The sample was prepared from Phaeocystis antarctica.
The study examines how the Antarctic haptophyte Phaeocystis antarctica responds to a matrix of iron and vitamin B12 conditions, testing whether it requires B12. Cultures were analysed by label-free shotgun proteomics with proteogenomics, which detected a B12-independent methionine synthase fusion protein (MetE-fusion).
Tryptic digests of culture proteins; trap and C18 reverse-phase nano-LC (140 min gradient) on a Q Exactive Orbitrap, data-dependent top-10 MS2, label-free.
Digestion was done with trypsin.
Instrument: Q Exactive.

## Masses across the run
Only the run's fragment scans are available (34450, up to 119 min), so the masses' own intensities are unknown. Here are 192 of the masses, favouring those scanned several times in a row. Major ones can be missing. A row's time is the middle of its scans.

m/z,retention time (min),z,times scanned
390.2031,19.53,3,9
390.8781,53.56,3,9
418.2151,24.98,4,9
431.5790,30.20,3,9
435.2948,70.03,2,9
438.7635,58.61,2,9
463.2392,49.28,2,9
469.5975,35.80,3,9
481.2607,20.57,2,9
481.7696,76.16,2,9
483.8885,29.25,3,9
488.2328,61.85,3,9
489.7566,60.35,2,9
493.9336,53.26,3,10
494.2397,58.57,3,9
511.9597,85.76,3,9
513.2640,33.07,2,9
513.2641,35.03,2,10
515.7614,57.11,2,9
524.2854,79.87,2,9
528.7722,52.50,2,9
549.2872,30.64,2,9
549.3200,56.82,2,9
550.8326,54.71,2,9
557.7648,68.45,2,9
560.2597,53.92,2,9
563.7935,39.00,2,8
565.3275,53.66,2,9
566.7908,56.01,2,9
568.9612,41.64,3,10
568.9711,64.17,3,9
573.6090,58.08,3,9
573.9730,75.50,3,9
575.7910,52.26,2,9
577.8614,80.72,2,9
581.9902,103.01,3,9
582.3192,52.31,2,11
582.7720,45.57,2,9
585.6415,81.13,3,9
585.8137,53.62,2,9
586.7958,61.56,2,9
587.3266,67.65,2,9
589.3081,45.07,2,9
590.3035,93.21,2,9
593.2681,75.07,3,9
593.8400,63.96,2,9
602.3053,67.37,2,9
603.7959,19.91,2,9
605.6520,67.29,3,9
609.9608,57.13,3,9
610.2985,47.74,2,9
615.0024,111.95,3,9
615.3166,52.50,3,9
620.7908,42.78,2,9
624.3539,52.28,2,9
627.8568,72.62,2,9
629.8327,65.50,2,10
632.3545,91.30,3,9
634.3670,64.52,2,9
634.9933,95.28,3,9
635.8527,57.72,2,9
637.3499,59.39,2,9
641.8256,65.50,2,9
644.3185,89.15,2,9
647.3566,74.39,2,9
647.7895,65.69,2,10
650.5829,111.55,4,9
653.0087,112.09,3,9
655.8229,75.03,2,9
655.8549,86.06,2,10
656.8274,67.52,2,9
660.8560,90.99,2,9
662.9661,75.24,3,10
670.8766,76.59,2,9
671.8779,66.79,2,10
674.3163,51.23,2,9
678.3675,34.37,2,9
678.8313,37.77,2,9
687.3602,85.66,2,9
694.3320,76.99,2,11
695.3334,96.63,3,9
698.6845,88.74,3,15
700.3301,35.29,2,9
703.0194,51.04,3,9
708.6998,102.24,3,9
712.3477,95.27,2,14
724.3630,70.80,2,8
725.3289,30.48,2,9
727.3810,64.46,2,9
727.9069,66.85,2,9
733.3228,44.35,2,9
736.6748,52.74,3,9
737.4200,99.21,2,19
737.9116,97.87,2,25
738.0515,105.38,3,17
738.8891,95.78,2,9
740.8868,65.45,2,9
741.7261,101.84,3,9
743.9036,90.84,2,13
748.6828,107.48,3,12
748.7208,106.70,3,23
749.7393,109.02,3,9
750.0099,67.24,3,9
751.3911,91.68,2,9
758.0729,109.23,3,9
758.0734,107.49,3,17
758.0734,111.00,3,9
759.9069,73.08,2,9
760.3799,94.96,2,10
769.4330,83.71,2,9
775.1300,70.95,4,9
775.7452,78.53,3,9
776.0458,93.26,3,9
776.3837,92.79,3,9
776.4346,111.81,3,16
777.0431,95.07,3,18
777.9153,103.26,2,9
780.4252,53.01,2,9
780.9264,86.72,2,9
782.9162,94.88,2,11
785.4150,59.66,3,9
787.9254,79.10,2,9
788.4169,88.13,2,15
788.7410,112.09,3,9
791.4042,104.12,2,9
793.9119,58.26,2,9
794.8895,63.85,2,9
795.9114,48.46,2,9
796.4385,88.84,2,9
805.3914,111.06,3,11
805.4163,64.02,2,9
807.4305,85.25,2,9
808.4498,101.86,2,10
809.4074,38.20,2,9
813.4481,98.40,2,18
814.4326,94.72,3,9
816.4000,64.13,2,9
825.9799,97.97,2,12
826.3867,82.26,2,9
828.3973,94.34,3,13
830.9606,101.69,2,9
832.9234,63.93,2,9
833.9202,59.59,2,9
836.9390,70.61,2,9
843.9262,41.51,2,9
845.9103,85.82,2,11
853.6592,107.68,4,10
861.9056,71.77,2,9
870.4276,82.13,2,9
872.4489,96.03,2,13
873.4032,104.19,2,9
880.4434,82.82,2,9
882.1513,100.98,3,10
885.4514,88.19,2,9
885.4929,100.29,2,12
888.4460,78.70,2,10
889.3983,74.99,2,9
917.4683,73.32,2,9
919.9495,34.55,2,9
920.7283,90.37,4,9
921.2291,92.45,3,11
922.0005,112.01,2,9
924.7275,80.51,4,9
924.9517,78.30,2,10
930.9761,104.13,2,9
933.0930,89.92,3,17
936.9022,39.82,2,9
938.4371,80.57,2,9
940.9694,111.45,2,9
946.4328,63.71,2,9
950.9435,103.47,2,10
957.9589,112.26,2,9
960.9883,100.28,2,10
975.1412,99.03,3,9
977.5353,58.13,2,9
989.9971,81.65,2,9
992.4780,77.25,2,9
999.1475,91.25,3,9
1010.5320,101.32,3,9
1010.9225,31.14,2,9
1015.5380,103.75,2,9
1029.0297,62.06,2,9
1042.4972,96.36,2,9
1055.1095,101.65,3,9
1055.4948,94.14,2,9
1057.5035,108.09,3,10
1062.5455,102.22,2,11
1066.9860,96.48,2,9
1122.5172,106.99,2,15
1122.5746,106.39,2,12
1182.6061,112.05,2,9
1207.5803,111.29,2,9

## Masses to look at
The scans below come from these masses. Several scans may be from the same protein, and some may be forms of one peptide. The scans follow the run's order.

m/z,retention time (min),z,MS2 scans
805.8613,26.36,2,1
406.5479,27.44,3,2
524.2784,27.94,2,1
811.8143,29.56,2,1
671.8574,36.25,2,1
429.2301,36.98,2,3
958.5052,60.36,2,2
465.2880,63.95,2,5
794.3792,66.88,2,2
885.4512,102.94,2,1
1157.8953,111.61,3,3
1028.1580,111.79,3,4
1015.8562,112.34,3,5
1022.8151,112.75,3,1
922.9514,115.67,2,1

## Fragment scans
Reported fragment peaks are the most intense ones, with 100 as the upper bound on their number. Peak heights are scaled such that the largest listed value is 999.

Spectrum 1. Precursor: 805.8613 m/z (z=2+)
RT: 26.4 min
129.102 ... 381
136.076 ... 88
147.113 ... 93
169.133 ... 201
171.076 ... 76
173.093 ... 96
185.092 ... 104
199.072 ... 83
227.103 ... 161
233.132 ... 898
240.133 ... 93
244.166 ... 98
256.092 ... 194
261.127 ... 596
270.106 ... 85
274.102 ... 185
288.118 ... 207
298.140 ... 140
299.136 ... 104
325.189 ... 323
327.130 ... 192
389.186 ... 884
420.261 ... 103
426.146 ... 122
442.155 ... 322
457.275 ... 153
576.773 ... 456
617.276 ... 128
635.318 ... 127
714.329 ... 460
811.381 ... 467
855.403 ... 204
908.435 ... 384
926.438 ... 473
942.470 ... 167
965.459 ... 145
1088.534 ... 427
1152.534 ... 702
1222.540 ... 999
Putative peptide: M(+15.99)IQPC(+57.02)GPPPPKEED - high, 99%
Ion assignments: a2 233.132, b2 261.127, b3-CH4SO 325.189, b3 389.186, internal PPPK 420.261, y5 617.276, y6 714.329, y7 811.381, y8 908.435, y9 965.459, y11 1222.540

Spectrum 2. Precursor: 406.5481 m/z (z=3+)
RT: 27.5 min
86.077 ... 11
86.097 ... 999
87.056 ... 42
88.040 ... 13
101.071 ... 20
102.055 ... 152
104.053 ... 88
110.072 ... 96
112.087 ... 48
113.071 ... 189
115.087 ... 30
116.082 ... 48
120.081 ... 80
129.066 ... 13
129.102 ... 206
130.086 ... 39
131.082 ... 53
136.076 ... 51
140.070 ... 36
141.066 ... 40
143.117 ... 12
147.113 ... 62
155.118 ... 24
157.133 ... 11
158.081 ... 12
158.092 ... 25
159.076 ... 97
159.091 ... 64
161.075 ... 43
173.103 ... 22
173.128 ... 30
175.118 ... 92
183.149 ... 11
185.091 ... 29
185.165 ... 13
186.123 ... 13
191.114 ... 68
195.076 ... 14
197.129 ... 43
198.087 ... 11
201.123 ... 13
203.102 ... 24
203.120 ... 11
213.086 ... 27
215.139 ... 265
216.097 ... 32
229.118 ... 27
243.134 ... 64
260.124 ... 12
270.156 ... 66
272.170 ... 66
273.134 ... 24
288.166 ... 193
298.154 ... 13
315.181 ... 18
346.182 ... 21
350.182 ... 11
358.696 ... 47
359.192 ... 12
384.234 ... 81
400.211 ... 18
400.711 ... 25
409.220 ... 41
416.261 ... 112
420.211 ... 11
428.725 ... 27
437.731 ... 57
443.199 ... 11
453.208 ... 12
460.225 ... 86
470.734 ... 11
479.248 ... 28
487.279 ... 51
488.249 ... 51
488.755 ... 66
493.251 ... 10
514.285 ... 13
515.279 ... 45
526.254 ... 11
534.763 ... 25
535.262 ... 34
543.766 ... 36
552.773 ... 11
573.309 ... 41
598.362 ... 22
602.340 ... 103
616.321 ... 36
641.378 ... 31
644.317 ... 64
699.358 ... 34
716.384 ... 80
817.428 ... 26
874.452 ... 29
Putative peptide: RLNMEINNGR selected as M+1 - fairly high, 90%
Ion assignments: immonium L/I 86.097, immonium N 87.056, immonium E 102.055, immonium M 104.053, immonium R-NH3 112.087, y1-NH3 158.092, y1 175.118, y3 346.182, b3 384.234, parent-H2O(3+) 400.211, y4-NH3 443.199, y4 460.225, a4 487.279, b8(2+) 493.251, b4 515.279, y5 573.309, a5 616.321, b5 644.317

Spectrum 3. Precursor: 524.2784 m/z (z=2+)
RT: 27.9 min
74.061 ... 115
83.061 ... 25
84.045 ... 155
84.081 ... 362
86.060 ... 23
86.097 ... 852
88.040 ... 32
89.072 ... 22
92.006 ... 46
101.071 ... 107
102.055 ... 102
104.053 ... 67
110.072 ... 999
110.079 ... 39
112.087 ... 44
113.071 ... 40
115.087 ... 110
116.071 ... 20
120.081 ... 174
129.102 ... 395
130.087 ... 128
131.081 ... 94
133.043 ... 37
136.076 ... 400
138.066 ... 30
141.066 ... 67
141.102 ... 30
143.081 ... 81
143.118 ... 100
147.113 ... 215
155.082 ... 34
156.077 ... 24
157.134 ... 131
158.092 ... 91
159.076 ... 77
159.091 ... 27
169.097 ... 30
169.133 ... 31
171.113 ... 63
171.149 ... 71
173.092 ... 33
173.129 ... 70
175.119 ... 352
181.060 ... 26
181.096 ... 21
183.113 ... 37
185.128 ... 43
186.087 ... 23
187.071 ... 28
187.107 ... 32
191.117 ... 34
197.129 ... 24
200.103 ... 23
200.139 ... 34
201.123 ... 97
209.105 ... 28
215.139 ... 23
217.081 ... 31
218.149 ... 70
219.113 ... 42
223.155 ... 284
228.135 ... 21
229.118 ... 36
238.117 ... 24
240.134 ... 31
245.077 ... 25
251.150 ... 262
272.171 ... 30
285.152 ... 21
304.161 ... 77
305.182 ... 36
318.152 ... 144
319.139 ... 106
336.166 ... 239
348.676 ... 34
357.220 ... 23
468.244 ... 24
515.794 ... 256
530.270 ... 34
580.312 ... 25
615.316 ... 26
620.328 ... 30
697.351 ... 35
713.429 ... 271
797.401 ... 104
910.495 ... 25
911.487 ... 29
Putative peptide: HLLDTYSAK - high, 99%
Ion assignments: immonium T 74.061, immonium K-NH3 84.081, immonium L/I 86.097, immonium D 88.040, immonium H 110.072, y1-H2O 129.102, y1-NH3 130.087, internal SA-CO 131.081, immonium Y 136.076, internal SA-H2O 141.066, y1 147.113, internal SA 159.076, y2-H2O 200.139, y2-NH3 201.123, internal DT 217.081, y2 218.149, a2 223.155, internal LD 229.118, b4(2+) 240.134, b2 251.150, y5(2+) 285.152, y3 305.182, y4 468.244, b5 580.312, y7 797.401, y8 910.495

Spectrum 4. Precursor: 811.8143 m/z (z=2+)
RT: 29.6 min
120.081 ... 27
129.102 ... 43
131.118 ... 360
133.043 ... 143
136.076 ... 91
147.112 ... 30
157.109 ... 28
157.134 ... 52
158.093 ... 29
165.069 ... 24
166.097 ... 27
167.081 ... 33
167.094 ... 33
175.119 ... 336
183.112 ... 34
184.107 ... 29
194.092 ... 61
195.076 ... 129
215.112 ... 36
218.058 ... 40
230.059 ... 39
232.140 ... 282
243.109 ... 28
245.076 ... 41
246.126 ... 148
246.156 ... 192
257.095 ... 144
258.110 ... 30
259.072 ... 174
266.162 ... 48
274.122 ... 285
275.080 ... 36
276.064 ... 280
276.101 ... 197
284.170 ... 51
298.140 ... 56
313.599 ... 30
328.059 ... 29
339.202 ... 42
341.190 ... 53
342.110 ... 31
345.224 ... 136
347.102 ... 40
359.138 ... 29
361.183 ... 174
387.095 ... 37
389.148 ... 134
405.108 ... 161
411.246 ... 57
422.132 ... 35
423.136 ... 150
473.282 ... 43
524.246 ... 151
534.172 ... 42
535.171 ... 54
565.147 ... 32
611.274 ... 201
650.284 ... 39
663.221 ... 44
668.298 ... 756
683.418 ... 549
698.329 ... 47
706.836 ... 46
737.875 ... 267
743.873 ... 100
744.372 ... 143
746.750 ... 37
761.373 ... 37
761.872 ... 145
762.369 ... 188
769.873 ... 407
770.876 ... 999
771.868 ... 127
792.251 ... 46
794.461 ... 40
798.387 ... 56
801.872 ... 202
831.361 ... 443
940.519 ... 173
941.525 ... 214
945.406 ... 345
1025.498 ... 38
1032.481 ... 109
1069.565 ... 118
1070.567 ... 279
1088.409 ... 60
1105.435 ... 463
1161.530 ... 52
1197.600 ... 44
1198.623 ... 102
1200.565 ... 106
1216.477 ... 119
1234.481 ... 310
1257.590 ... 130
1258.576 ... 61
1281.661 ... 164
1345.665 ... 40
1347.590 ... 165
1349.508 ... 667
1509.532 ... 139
Putative peptide: IC(+57.02)DEC(+57.02)NYGSYEGR - high, 99%
Ion assignments: immonium C(cam) 133.043, immonium Y 136.076, y1-H2O 157.109, y1-NH3 158.093, y1 175.119, y2-NH3 215.112, y2 232.140, a2 246.126, b2 274.122, y3 361.183, internal C(+57.02)DE-H2O 387.095, b3 389.148, internal C(+57.02)DE 405.108, y4 524.246, y5 611.274, y6-H2O 650.284, y6 668.298, y7 831.361, y8 945.406, y9-NH3 1088.409, y9 1105.435, y10-H2O 1216.477, y10 1234.481, y11 1349.508, y12 1509.532
Likely co-fragmented peptide: QM(+15.99)M(+15.99)QEEQPLQVAR/2 at m/z 810.38, with y2 246.156, b2 276.101, y3 345.224, b3 423.136, y4 473.282, y6 683.418, y8 940.519, y9 1069.565

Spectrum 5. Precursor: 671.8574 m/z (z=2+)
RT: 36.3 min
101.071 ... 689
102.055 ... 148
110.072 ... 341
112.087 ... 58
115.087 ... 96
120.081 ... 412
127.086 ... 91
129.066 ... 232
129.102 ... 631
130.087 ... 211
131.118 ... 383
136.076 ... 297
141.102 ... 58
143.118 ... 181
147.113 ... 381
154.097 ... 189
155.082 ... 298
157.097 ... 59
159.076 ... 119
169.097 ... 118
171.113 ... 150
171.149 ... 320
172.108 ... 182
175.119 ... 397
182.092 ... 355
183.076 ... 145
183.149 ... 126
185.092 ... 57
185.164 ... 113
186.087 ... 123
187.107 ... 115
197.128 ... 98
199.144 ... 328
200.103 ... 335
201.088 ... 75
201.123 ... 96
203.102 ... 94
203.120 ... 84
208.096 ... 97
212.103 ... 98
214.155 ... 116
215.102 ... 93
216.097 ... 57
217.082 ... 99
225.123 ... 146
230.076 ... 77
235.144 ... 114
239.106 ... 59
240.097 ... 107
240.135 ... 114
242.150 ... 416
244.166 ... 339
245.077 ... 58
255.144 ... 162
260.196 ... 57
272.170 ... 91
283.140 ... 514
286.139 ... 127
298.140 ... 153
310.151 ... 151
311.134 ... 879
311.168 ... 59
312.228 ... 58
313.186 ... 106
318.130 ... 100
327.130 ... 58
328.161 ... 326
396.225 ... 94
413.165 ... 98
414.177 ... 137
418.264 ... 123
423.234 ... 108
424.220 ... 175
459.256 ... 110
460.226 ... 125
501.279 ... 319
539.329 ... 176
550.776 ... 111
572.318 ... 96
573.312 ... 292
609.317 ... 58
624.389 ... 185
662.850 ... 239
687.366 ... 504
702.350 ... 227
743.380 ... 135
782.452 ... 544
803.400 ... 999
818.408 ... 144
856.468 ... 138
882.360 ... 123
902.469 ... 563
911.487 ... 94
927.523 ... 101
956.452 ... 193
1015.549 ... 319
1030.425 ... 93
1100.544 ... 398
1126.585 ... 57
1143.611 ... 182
Putative peptide: QAQLVTEINNGR - high, 99%
Ion assignments: a1 101.071, immonium E 102.055, immonium R-NH3 112.087, a2 172.108, y1 175.119, b2-H2O 182.092, b2-NH3 183.076, b2 200.103, b3-H2O 310.151, b3-NH3 311.134, internal AQL 313.186, b3 328.161, b4-H2O 423.234, b4-NH3 424.220, y4 460.226, y5 573.312, parent-H2O(2+) 662.850, y6 702.350, y7 803.400, y8 902.469, y9 1015.549, y10-NH3 1126.585, y10 1143.611

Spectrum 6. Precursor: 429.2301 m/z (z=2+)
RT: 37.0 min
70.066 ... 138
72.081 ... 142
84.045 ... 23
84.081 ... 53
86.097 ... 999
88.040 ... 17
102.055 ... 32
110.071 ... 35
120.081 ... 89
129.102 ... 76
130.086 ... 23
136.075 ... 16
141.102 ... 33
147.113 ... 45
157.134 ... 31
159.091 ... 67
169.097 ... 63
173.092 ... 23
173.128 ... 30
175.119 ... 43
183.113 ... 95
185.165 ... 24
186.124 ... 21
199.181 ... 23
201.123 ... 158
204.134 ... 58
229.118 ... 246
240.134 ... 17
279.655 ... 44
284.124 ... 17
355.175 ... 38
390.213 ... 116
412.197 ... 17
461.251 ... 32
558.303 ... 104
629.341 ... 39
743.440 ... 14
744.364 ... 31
Putative peptide: LDAPAWGK - high, 99%
Ion assignments: immonium P 70.066, immonium K-NH3 84.081, immonium L/I 86.097, immonium D 88.040, y1-H2O 129.102, y1-NH3 130.086, internal AP-CO 141.102, y1 147.113, immonium W 159.091, internal AP 169.097, y2-H2O 186.124, a2 201.123, y2 204.134, b2 229.118, internal APA 240.134, y5(2+) 279.655, internal DAP 284.124, internal PAW 355.175, y3 390.213, internal PAWG 412.197, y4 461.251, y5 558.303, y6 629.341, y7 744.364

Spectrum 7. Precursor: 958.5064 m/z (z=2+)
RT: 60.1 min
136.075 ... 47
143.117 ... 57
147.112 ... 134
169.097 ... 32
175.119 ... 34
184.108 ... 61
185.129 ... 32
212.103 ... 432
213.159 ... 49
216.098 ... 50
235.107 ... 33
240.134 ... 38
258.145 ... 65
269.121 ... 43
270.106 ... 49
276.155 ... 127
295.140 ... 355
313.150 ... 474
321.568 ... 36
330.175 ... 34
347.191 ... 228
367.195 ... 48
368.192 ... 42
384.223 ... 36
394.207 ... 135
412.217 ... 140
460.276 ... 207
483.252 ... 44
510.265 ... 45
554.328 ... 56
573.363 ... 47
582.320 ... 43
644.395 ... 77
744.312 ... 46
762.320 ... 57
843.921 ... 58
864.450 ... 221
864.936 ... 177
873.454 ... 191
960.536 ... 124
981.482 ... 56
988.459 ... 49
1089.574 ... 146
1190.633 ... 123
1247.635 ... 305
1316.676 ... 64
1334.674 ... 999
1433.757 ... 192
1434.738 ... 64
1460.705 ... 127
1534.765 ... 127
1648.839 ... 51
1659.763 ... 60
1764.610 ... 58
Putative peptide: GLPNTVSGTESTQALLAEK - high, 99%
Ion assignments: a2 143.117, y1 147.112, internal PN-CO 184.108, internal AL 185.129, internal PN 212.103, internal NT 216.098, y2-H2O 258.145, y2 276.155, internal PNT-H2O 295.140, internal PNT 313.150, y3 347.191, internal PNTV 412.217, y4 460.276, b5 483.252, a6 554.328, y5 573.363, b6 582.320, y6 644.395, y17-H2O(2+) 864.450, y17-NH3(2+) 864.936, y17(2+) 873.454, y9 960.536, y10 1089.574, y11 1190.633, y12 1247.635, y13-H2O 1316.676, y13 1334.674, y14 1433.757, y16 1648.839

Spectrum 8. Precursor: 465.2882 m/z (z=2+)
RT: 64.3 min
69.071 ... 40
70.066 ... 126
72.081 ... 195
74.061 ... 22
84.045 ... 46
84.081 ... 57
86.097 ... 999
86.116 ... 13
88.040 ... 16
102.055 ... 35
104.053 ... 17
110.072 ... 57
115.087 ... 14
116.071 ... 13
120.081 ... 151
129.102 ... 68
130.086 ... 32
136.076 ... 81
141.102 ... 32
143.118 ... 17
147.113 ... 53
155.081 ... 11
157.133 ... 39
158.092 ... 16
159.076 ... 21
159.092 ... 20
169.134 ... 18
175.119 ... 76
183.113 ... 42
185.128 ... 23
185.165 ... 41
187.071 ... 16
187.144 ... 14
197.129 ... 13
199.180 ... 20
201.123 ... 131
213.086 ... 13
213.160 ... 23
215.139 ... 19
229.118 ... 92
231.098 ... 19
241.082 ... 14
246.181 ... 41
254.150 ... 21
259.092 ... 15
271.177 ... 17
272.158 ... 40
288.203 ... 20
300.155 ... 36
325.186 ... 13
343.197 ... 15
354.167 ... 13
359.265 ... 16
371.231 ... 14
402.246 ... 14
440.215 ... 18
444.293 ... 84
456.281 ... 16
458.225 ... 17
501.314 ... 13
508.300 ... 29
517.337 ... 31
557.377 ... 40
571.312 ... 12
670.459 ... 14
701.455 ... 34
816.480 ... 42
Putative peptide: IDALSALVK - high, 99%
Ion assignments: immonium V 72.081, immonium K-NH3 84.081, immonium L/I 86.097, immonium D 88.040, y1-H2O 129.102, y1-NH3 130.086, y1 147.113, internal AL-CO 157.133, internal SA 159.076, internal AL 185.128, internal LV-CO 185.165, internal DA 187.071, a2 201.123, internal LV 213.160, b2 229.118, y2 246.181, a3 272.158, b3 300.155, internal ALSA 343.197, y3 359.265, internal SALV 371.231, parent-H2O(2+) 456.281, y5 517.337, b6 571.312, y7 701.455, y8 816.480

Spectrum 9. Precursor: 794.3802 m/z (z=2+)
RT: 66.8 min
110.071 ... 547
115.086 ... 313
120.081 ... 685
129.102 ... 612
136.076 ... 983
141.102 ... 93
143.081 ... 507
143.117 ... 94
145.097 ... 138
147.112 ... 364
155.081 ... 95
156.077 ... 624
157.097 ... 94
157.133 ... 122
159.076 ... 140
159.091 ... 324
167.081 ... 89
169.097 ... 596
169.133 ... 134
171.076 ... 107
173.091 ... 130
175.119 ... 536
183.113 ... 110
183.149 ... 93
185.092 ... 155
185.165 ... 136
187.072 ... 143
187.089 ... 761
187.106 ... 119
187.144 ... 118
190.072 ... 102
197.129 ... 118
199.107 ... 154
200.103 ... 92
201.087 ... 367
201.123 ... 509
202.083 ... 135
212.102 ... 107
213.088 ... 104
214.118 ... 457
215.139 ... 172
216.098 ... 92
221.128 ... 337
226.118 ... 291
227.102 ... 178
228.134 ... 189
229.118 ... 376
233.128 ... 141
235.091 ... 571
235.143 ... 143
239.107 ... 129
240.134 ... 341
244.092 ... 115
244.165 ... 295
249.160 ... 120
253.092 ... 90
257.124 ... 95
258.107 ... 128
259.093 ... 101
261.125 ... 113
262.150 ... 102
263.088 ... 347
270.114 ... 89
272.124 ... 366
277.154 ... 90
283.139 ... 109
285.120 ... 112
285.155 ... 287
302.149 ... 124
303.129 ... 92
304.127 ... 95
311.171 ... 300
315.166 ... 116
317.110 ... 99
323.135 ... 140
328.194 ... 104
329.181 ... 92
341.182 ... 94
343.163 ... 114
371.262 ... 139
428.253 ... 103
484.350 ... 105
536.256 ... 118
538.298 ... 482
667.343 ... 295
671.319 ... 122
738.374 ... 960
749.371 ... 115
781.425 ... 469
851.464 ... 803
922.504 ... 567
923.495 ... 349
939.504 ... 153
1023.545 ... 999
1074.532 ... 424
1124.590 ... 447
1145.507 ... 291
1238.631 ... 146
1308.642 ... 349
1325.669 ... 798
Putative peptide: MMSNTTAIAELYSR - high, 99%
Ion assignments: immonium Y 136.076, y1 175.119, a2 235.091, y2 262.150, b2 263.088, internal SNT-H2O 285.120, internal SNT 303.129, y4 538.298, y5 667.343, y6 738.374, y7 851.464, y8 922.504, y9 1023.545, y10 1124.590, y11 1238.631, y12-NH3 1308.642, y12 1325.669

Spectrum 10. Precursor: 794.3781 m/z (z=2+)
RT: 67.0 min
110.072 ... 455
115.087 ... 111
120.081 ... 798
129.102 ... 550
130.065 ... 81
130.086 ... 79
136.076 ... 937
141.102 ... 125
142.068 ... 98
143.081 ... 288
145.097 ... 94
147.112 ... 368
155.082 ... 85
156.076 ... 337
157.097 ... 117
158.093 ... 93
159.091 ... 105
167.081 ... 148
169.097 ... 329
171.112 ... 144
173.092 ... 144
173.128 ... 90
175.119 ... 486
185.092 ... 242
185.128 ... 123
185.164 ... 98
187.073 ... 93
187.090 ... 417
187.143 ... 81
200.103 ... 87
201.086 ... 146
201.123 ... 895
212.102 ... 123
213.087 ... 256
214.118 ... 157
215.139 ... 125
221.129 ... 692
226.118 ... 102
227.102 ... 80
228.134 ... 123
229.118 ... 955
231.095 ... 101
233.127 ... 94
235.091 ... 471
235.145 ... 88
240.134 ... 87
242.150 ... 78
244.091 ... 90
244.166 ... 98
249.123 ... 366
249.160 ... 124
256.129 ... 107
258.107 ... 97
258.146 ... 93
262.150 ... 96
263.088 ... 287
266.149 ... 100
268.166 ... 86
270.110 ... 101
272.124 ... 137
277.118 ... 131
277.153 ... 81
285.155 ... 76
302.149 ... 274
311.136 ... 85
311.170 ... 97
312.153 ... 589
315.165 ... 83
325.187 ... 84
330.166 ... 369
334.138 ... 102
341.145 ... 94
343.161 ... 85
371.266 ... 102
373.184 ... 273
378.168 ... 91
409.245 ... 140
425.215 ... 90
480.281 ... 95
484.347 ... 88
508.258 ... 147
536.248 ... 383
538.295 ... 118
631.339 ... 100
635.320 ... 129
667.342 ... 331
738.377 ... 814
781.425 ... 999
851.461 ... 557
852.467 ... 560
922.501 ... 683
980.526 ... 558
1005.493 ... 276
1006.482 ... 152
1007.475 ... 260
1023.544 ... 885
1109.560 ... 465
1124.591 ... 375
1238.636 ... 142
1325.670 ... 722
The same precursor as scan 9 and at about the same time. Shared peaks include that scan's y5, y6, y7, y8, y9, y10, y11 and y12.
Putative peptide: MMSNTTAIAELYSR - high, 99%
Ion assignments: immonium Y 136.076, y1-NH3 158.093, y1 175.119, a2 235.091, y2 262.150, b2 263.088, y3 425.215, y4 538.295, y5 667.342, y6 738.377, y7 851.461, y7+i 852.467, y8 922.501, y9 1023.544, y10 1124.591, y11 1238.636, y12 1325.670

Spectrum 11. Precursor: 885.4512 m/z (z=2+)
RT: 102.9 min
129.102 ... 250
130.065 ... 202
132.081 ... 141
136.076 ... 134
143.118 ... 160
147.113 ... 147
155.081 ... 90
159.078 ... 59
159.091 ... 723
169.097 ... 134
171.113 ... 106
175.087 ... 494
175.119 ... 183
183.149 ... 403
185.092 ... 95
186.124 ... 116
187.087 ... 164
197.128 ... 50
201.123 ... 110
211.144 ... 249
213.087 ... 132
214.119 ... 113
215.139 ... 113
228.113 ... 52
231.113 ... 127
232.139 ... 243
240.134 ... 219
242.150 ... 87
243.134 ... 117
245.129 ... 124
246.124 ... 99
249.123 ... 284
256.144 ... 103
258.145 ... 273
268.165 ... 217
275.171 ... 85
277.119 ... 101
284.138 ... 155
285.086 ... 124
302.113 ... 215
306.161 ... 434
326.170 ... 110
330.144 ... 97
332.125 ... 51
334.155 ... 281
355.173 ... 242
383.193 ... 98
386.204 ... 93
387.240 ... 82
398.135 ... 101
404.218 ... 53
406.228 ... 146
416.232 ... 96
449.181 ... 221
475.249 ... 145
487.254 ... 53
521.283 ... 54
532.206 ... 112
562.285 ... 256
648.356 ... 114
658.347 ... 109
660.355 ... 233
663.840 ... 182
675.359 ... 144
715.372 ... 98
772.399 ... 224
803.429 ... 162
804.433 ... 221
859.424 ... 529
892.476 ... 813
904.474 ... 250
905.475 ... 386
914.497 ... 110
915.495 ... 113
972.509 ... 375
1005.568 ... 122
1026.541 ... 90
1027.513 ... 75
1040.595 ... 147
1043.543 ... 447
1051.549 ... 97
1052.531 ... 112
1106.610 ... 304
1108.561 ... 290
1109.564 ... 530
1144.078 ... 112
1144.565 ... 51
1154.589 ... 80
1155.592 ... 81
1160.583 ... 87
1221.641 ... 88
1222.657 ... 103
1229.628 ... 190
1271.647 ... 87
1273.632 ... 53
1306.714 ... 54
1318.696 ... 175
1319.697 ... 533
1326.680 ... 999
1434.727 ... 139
Putative peptide: GISWPWAISGGPLTDGR - high, 99%
Ion assignments: a2 143.118, immonium W 159.091, b2 171.113, y1 175.119, y2 232.139, b3-H2O 240.134, b3 258.145, internal GPL 268.165, y3-NH3 330.144, internal PWA 355.173, y6 658.347, y13(2+) 663.840, y7 715.372, y8 772.399, y9 859.424, y10 972.509, y11 1043.543, y12 1229.628, y13 1326.680

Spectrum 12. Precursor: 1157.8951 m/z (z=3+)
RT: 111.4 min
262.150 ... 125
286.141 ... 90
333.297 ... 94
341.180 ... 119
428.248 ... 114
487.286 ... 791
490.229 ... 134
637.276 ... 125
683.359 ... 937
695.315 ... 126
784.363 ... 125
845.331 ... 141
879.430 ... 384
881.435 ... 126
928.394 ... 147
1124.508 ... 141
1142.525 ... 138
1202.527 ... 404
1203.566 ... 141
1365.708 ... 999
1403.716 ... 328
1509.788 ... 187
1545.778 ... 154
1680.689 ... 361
Putative peptide: FGDFFGSSPTVMFSEIAAAGSPPAQWDALPTAAK - low, 60%; or other - low, 40%
Ion assignments: internal SPT 286.141, internal PTAA 341.180, y5 487.286, y13(2+) 683.359, internal PPAQWD 695.315, b8 845.331, b11-H2O 1124.508, b11 1142.525, y13 1365.708, y15 1509.788

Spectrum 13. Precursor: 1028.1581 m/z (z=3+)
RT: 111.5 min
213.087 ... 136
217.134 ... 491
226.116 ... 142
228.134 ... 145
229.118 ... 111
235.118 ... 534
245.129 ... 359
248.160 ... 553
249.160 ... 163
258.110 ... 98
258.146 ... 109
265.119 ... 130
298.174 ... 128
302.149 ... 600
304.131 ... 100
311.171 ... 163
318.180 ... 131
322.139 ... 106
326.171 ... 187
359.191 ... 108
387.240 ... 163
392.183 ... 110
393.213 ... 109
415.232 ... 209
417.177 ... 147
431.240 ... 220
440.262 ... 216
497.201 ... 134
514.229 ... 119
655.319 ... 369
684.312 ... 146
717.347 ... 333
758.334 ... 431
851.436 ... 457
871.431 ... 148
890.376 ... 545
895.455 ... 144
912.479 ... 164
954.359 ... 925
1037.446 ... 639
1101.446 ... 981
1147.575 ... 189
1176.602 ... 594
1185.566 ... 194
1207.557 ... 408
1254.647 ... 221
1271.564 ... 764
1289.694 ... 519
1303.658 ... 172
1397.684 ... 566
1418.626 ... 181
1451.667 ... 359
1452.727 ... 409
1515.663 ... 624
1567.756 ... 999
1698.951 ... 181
Putative peptide: YTGVPHPVPLDLYDPFGLFGEM(+15.99)DEETK - fairly high, 90%
Ion assignments: internal DP 213.087, internal PF-CO 217.134, internal LD 229.118, internal PH 235.118, internal PF 245.129, y2 248.160, internal TGV 258.146, b2 265.119, internal PFG 302.149, b3-H2O 304.131, internal FGL 318.180, b3 322.139, internal PLD 326.171, y3-H2O 359.191, internal DLY 392.183, internal PFGL 415.232, internal DPFG 417.177, internal VPHP 431.240, b6 655.319, internal PLDLYD 717.347, y13(2+) 758.334, b8 851.436, y8-CH4SO 890.376, y8 954.359, y9-CH4SO 1037.446, y9 1101.446, b11 1176.602, y11 1271.564, b12 1289.694, y12 1418.626, y26-NH3(2+) 1451.667, b13 1452.727, y13 1515.663, b14 1567.756

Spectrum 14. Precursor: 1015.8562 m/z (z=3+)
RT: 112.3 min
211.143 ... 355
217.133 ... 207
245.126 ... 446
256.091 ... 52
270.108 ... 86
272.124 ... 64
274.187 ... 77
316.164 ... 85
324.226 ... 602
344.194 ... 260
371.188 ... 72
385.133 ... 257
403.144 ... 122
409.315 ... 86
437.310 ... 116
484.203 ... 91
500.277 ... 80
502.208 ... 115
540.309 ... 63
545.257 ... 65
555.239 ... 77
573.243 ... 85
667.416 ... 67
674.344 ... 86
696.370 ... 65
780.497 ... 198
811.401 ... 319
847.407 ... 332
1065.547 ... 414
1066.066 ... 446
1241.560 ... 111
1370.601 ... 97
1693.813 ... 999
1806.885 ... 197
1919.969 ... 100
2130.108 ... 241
Putative peptide: EASDVAPFVPILLPLLENNSDHSSPEVR - fairly high, 90%
Ion assignments: internal PI 211.143, internal PF-CO 217.133, internal PF 245.126, b3-H2O 270.108, internal SSP 272.124, y2 274.187, internal APF 316.164, internal PIL 324.226, internal PFV 344.194, b4-H2O 385.133, b4 403.144, internal PILL 437.310, b5-H2O 484.203, y4 500.277, b5 502.208, a6 545.257, b6-H2O 555.239, b6 573.243, internal PFVPIL 667.416, y6 674.344, y7 811.401, y15(2+) 847.407, y19(2+) 1065.547, y11 1241.560, y12 1370.601, y15 1693.813, y16 1806.885, y17 1919.969, y19 2130.108

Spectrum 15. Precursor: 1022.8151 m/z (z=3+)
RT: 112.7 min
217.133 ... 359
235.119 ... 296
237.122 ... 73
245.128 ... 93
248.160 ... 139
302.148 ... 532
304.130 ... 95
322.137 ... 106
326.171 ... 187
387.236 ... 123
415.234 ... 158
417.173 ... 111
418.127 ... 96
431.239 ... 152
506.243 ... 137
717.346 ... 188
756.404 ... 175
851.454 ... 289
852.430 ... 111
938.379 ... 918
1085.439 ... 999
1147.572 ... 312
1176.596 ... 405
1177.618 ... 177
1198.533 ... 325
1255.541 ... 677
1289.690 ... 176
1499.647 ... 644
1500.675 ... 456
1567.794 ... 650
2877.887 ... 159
Against scan 13, the neutral mass is about 16.03 Da lighter. The peaks in common include that scan's b3, b8, b11, b12 and y2. Moved by the same mass: that scan's y9 to 1085.439, y11 to 1255.541, y13 to 1499.647.
Putative peptide: YTGVPHPVPLDLYDPFGLFGEMDEETK - fairly high, 90%
Ion assignments: internal PF-CO 217.133, internal PH 235.119, a2 237.122, internal PF 245.128, y2 248.160, internal PFG 302.148, b3-H2O 304.130, b3 322.137, internal PLD 326.171, internal PFGL 415.234, internal DPFG 417.173, internal VPHP 431.239, y4 506.243, internal PLDLYD 717.346, b8 851.454, y8 938.379, y9 1085.439, b11 1176.596, y10 1198.533, y11 1255.541, b12 1289.690, y13 1499.647, b14 1567.794

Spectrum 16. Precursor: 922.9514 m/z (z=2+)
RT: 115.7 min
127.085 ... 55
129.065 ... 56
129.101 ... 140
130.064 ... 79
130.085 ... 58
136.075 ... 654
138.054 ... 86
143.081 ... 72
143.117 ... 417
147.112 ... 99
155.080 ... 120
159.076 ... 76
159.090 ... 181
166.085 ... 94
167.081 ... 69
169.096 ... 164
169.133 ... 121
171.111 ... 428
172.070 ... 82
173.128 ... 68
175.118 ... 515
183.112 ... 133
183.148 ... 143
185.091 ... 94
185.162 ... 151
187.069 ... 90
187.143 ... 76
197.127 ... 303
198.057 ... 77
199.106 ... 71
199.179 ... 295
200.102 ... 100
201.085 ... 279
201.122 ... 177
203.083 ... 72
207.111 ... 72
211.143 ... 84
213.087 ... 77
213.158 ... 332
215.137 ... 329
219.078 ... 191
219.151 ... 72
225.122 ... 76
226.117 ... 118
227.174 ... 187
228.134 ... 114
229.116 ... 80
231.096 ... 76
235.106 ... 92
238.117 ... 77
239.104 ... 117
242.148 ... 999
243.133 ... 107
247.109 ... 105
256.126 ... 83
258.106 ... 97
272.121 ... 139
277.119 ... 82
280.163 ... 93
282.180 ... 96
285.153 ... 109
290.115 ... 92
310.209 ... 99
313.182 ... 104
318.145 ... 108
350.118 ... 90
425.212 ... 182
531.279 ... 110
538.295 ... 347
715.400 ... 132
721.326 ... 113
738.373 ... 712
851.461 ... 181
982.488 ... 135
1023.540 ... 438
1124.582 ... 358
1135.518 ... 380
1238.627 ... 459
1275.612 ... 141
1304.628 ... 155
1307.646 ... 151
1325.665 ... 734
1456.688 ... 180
Against scan 9, this peptide measures about 257.14 Da heavier. Recurring here: that scan's y1, y4, y6, y7, y9, y10, y11 and y12.
Putative peptide: AVAM(+15.99)MSNTTAIAELYSR - medium, 70%; or AVAMM(+15.99)SNTTAIAELYSR - very low, 25%
Same sequence; the site is what is uncertain.
Ion assignments under the best match: immonium Y 136.075, a2 143.117, b2 171.111, y1 175.118, internal AE 201.085, internal EL-CO 215.137, internal AM(+15.99) 219.078, internal EL-H2O 225.122, b3 242.148, internal EL 243.133, internal VAM(+15.99) 318.145, internal AM(+15.99)M 350.118, y3 425.212, y4 538.295, y6 738.373, y7 851.461, y9 1023.540, y10 1124.582, y11 1238.627, y12-H2O 1307.646, y12 1325.665, y13 1456.688

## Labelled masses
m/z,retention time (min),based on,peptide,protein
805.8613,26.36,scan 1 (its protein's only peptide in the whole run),M(+15.99)IQPC(+57.02)GPPPPKEED,Splicing factor 3B subunit 5 (A0A7S0I1I5) (rests on one peptide)
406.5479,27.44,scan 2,RLNMEINNGR selected as M+1,"Chlorophyll a-b binding protein, chloroplastic (A0A7S0EGL1)"
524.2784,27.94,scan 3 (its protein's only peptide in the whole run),HLLDTYSAK,Uncharacterized protein (A0A6T7TWM5) (rests on one peptide)
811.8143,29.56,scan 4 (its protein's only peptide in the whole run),IC(+57.02)DEC(+57.02)NYGSYEGR,PHD finger-like domain-containing protein 5A (A0A7S0HIU9) (rests on one peptide)
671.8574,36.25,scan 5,QAQLVTEINNGR,Chloroplast light harvesting protein (A0A7S0I1R4)
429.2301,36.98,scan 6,LDAPAWGK,Uncharacterized protein (A0A7S0EFG4)
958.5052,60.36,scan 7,GLPNTVSGTESTQALLAEK,Glutamine synthetase C-terminal domain-containing protein (A0A7S0HZD1)
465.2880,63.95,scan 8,IDALSALVK,Uncharacterized protein (A0A7S0E8Z7)
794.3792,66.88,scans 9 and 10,MMSNTTAIAELYSR,Tubulin/FtsZ 2-layer sandwich domain-containing protein (A0A7S0HDG0)
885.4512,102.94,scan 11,GISWPWAISGGPLTDGR,"Chlorophyll a-b binding protein, chloroplastic (A0A7S0EGL1)"
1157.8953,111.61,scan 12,FGDFFGSSPTVMFSEIAAAGSPPAQWDALPTAAK (uncertain),"Chlorophyll a-b binding protein, chloroplastic (A0A7S0EGL1), if the peptide is right"
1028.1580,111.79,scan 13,YTGVPHPVPLDLYDPFGLFGEM(+15.99)DEETK,"Chlorophyll a-b binding protein, chloroplastic (A0A7S0EGL1)"
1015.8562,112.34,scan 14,EASDVAPFVPILLPLLENNSDHSSPEVR,Uncharacterized protein (A0A7S0E8Z7)
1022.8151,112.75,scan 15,YTGVPHPVPLDLYDPFGLFGEMDEETK,"Chlorophyll a-b binding protein, chloroplastic (A0A7S0EGL1)"
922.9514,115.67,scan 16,AVAM(+15.99)MSNTTAIAELYSR (site uncertain),Tubulin/FtsZ 2-layer sandwich domain-containing protein (A0A7S0HDG0)

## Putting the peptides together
- Scans 2, 11, 13 and 15: 3 peptides of Chlorophyll a-b binding protein, chloroplastic (PANT1444_LOCUS7748, A0A7S0EGL1). These scans cover residues 195-211, 287-313 and 316-325 of its 363 residues. Scan 12 may belong here too.
- Scans 8 and 14: 2 peptides of Uncharacterized protein (PANT1444_LOCUS4615, A0A7S0E8Z7). These scans cover residues 64-91 and 115-123 of its 250 residues.
- Scans 9, 10 and 16: 2 peptides of Tubulin/FtsZ 2-layer sandwich domain-containing protein (PANT1444_LOCUS2142, A0A7S0HDG0). These scans cover residues 41-57 of its 118 residues.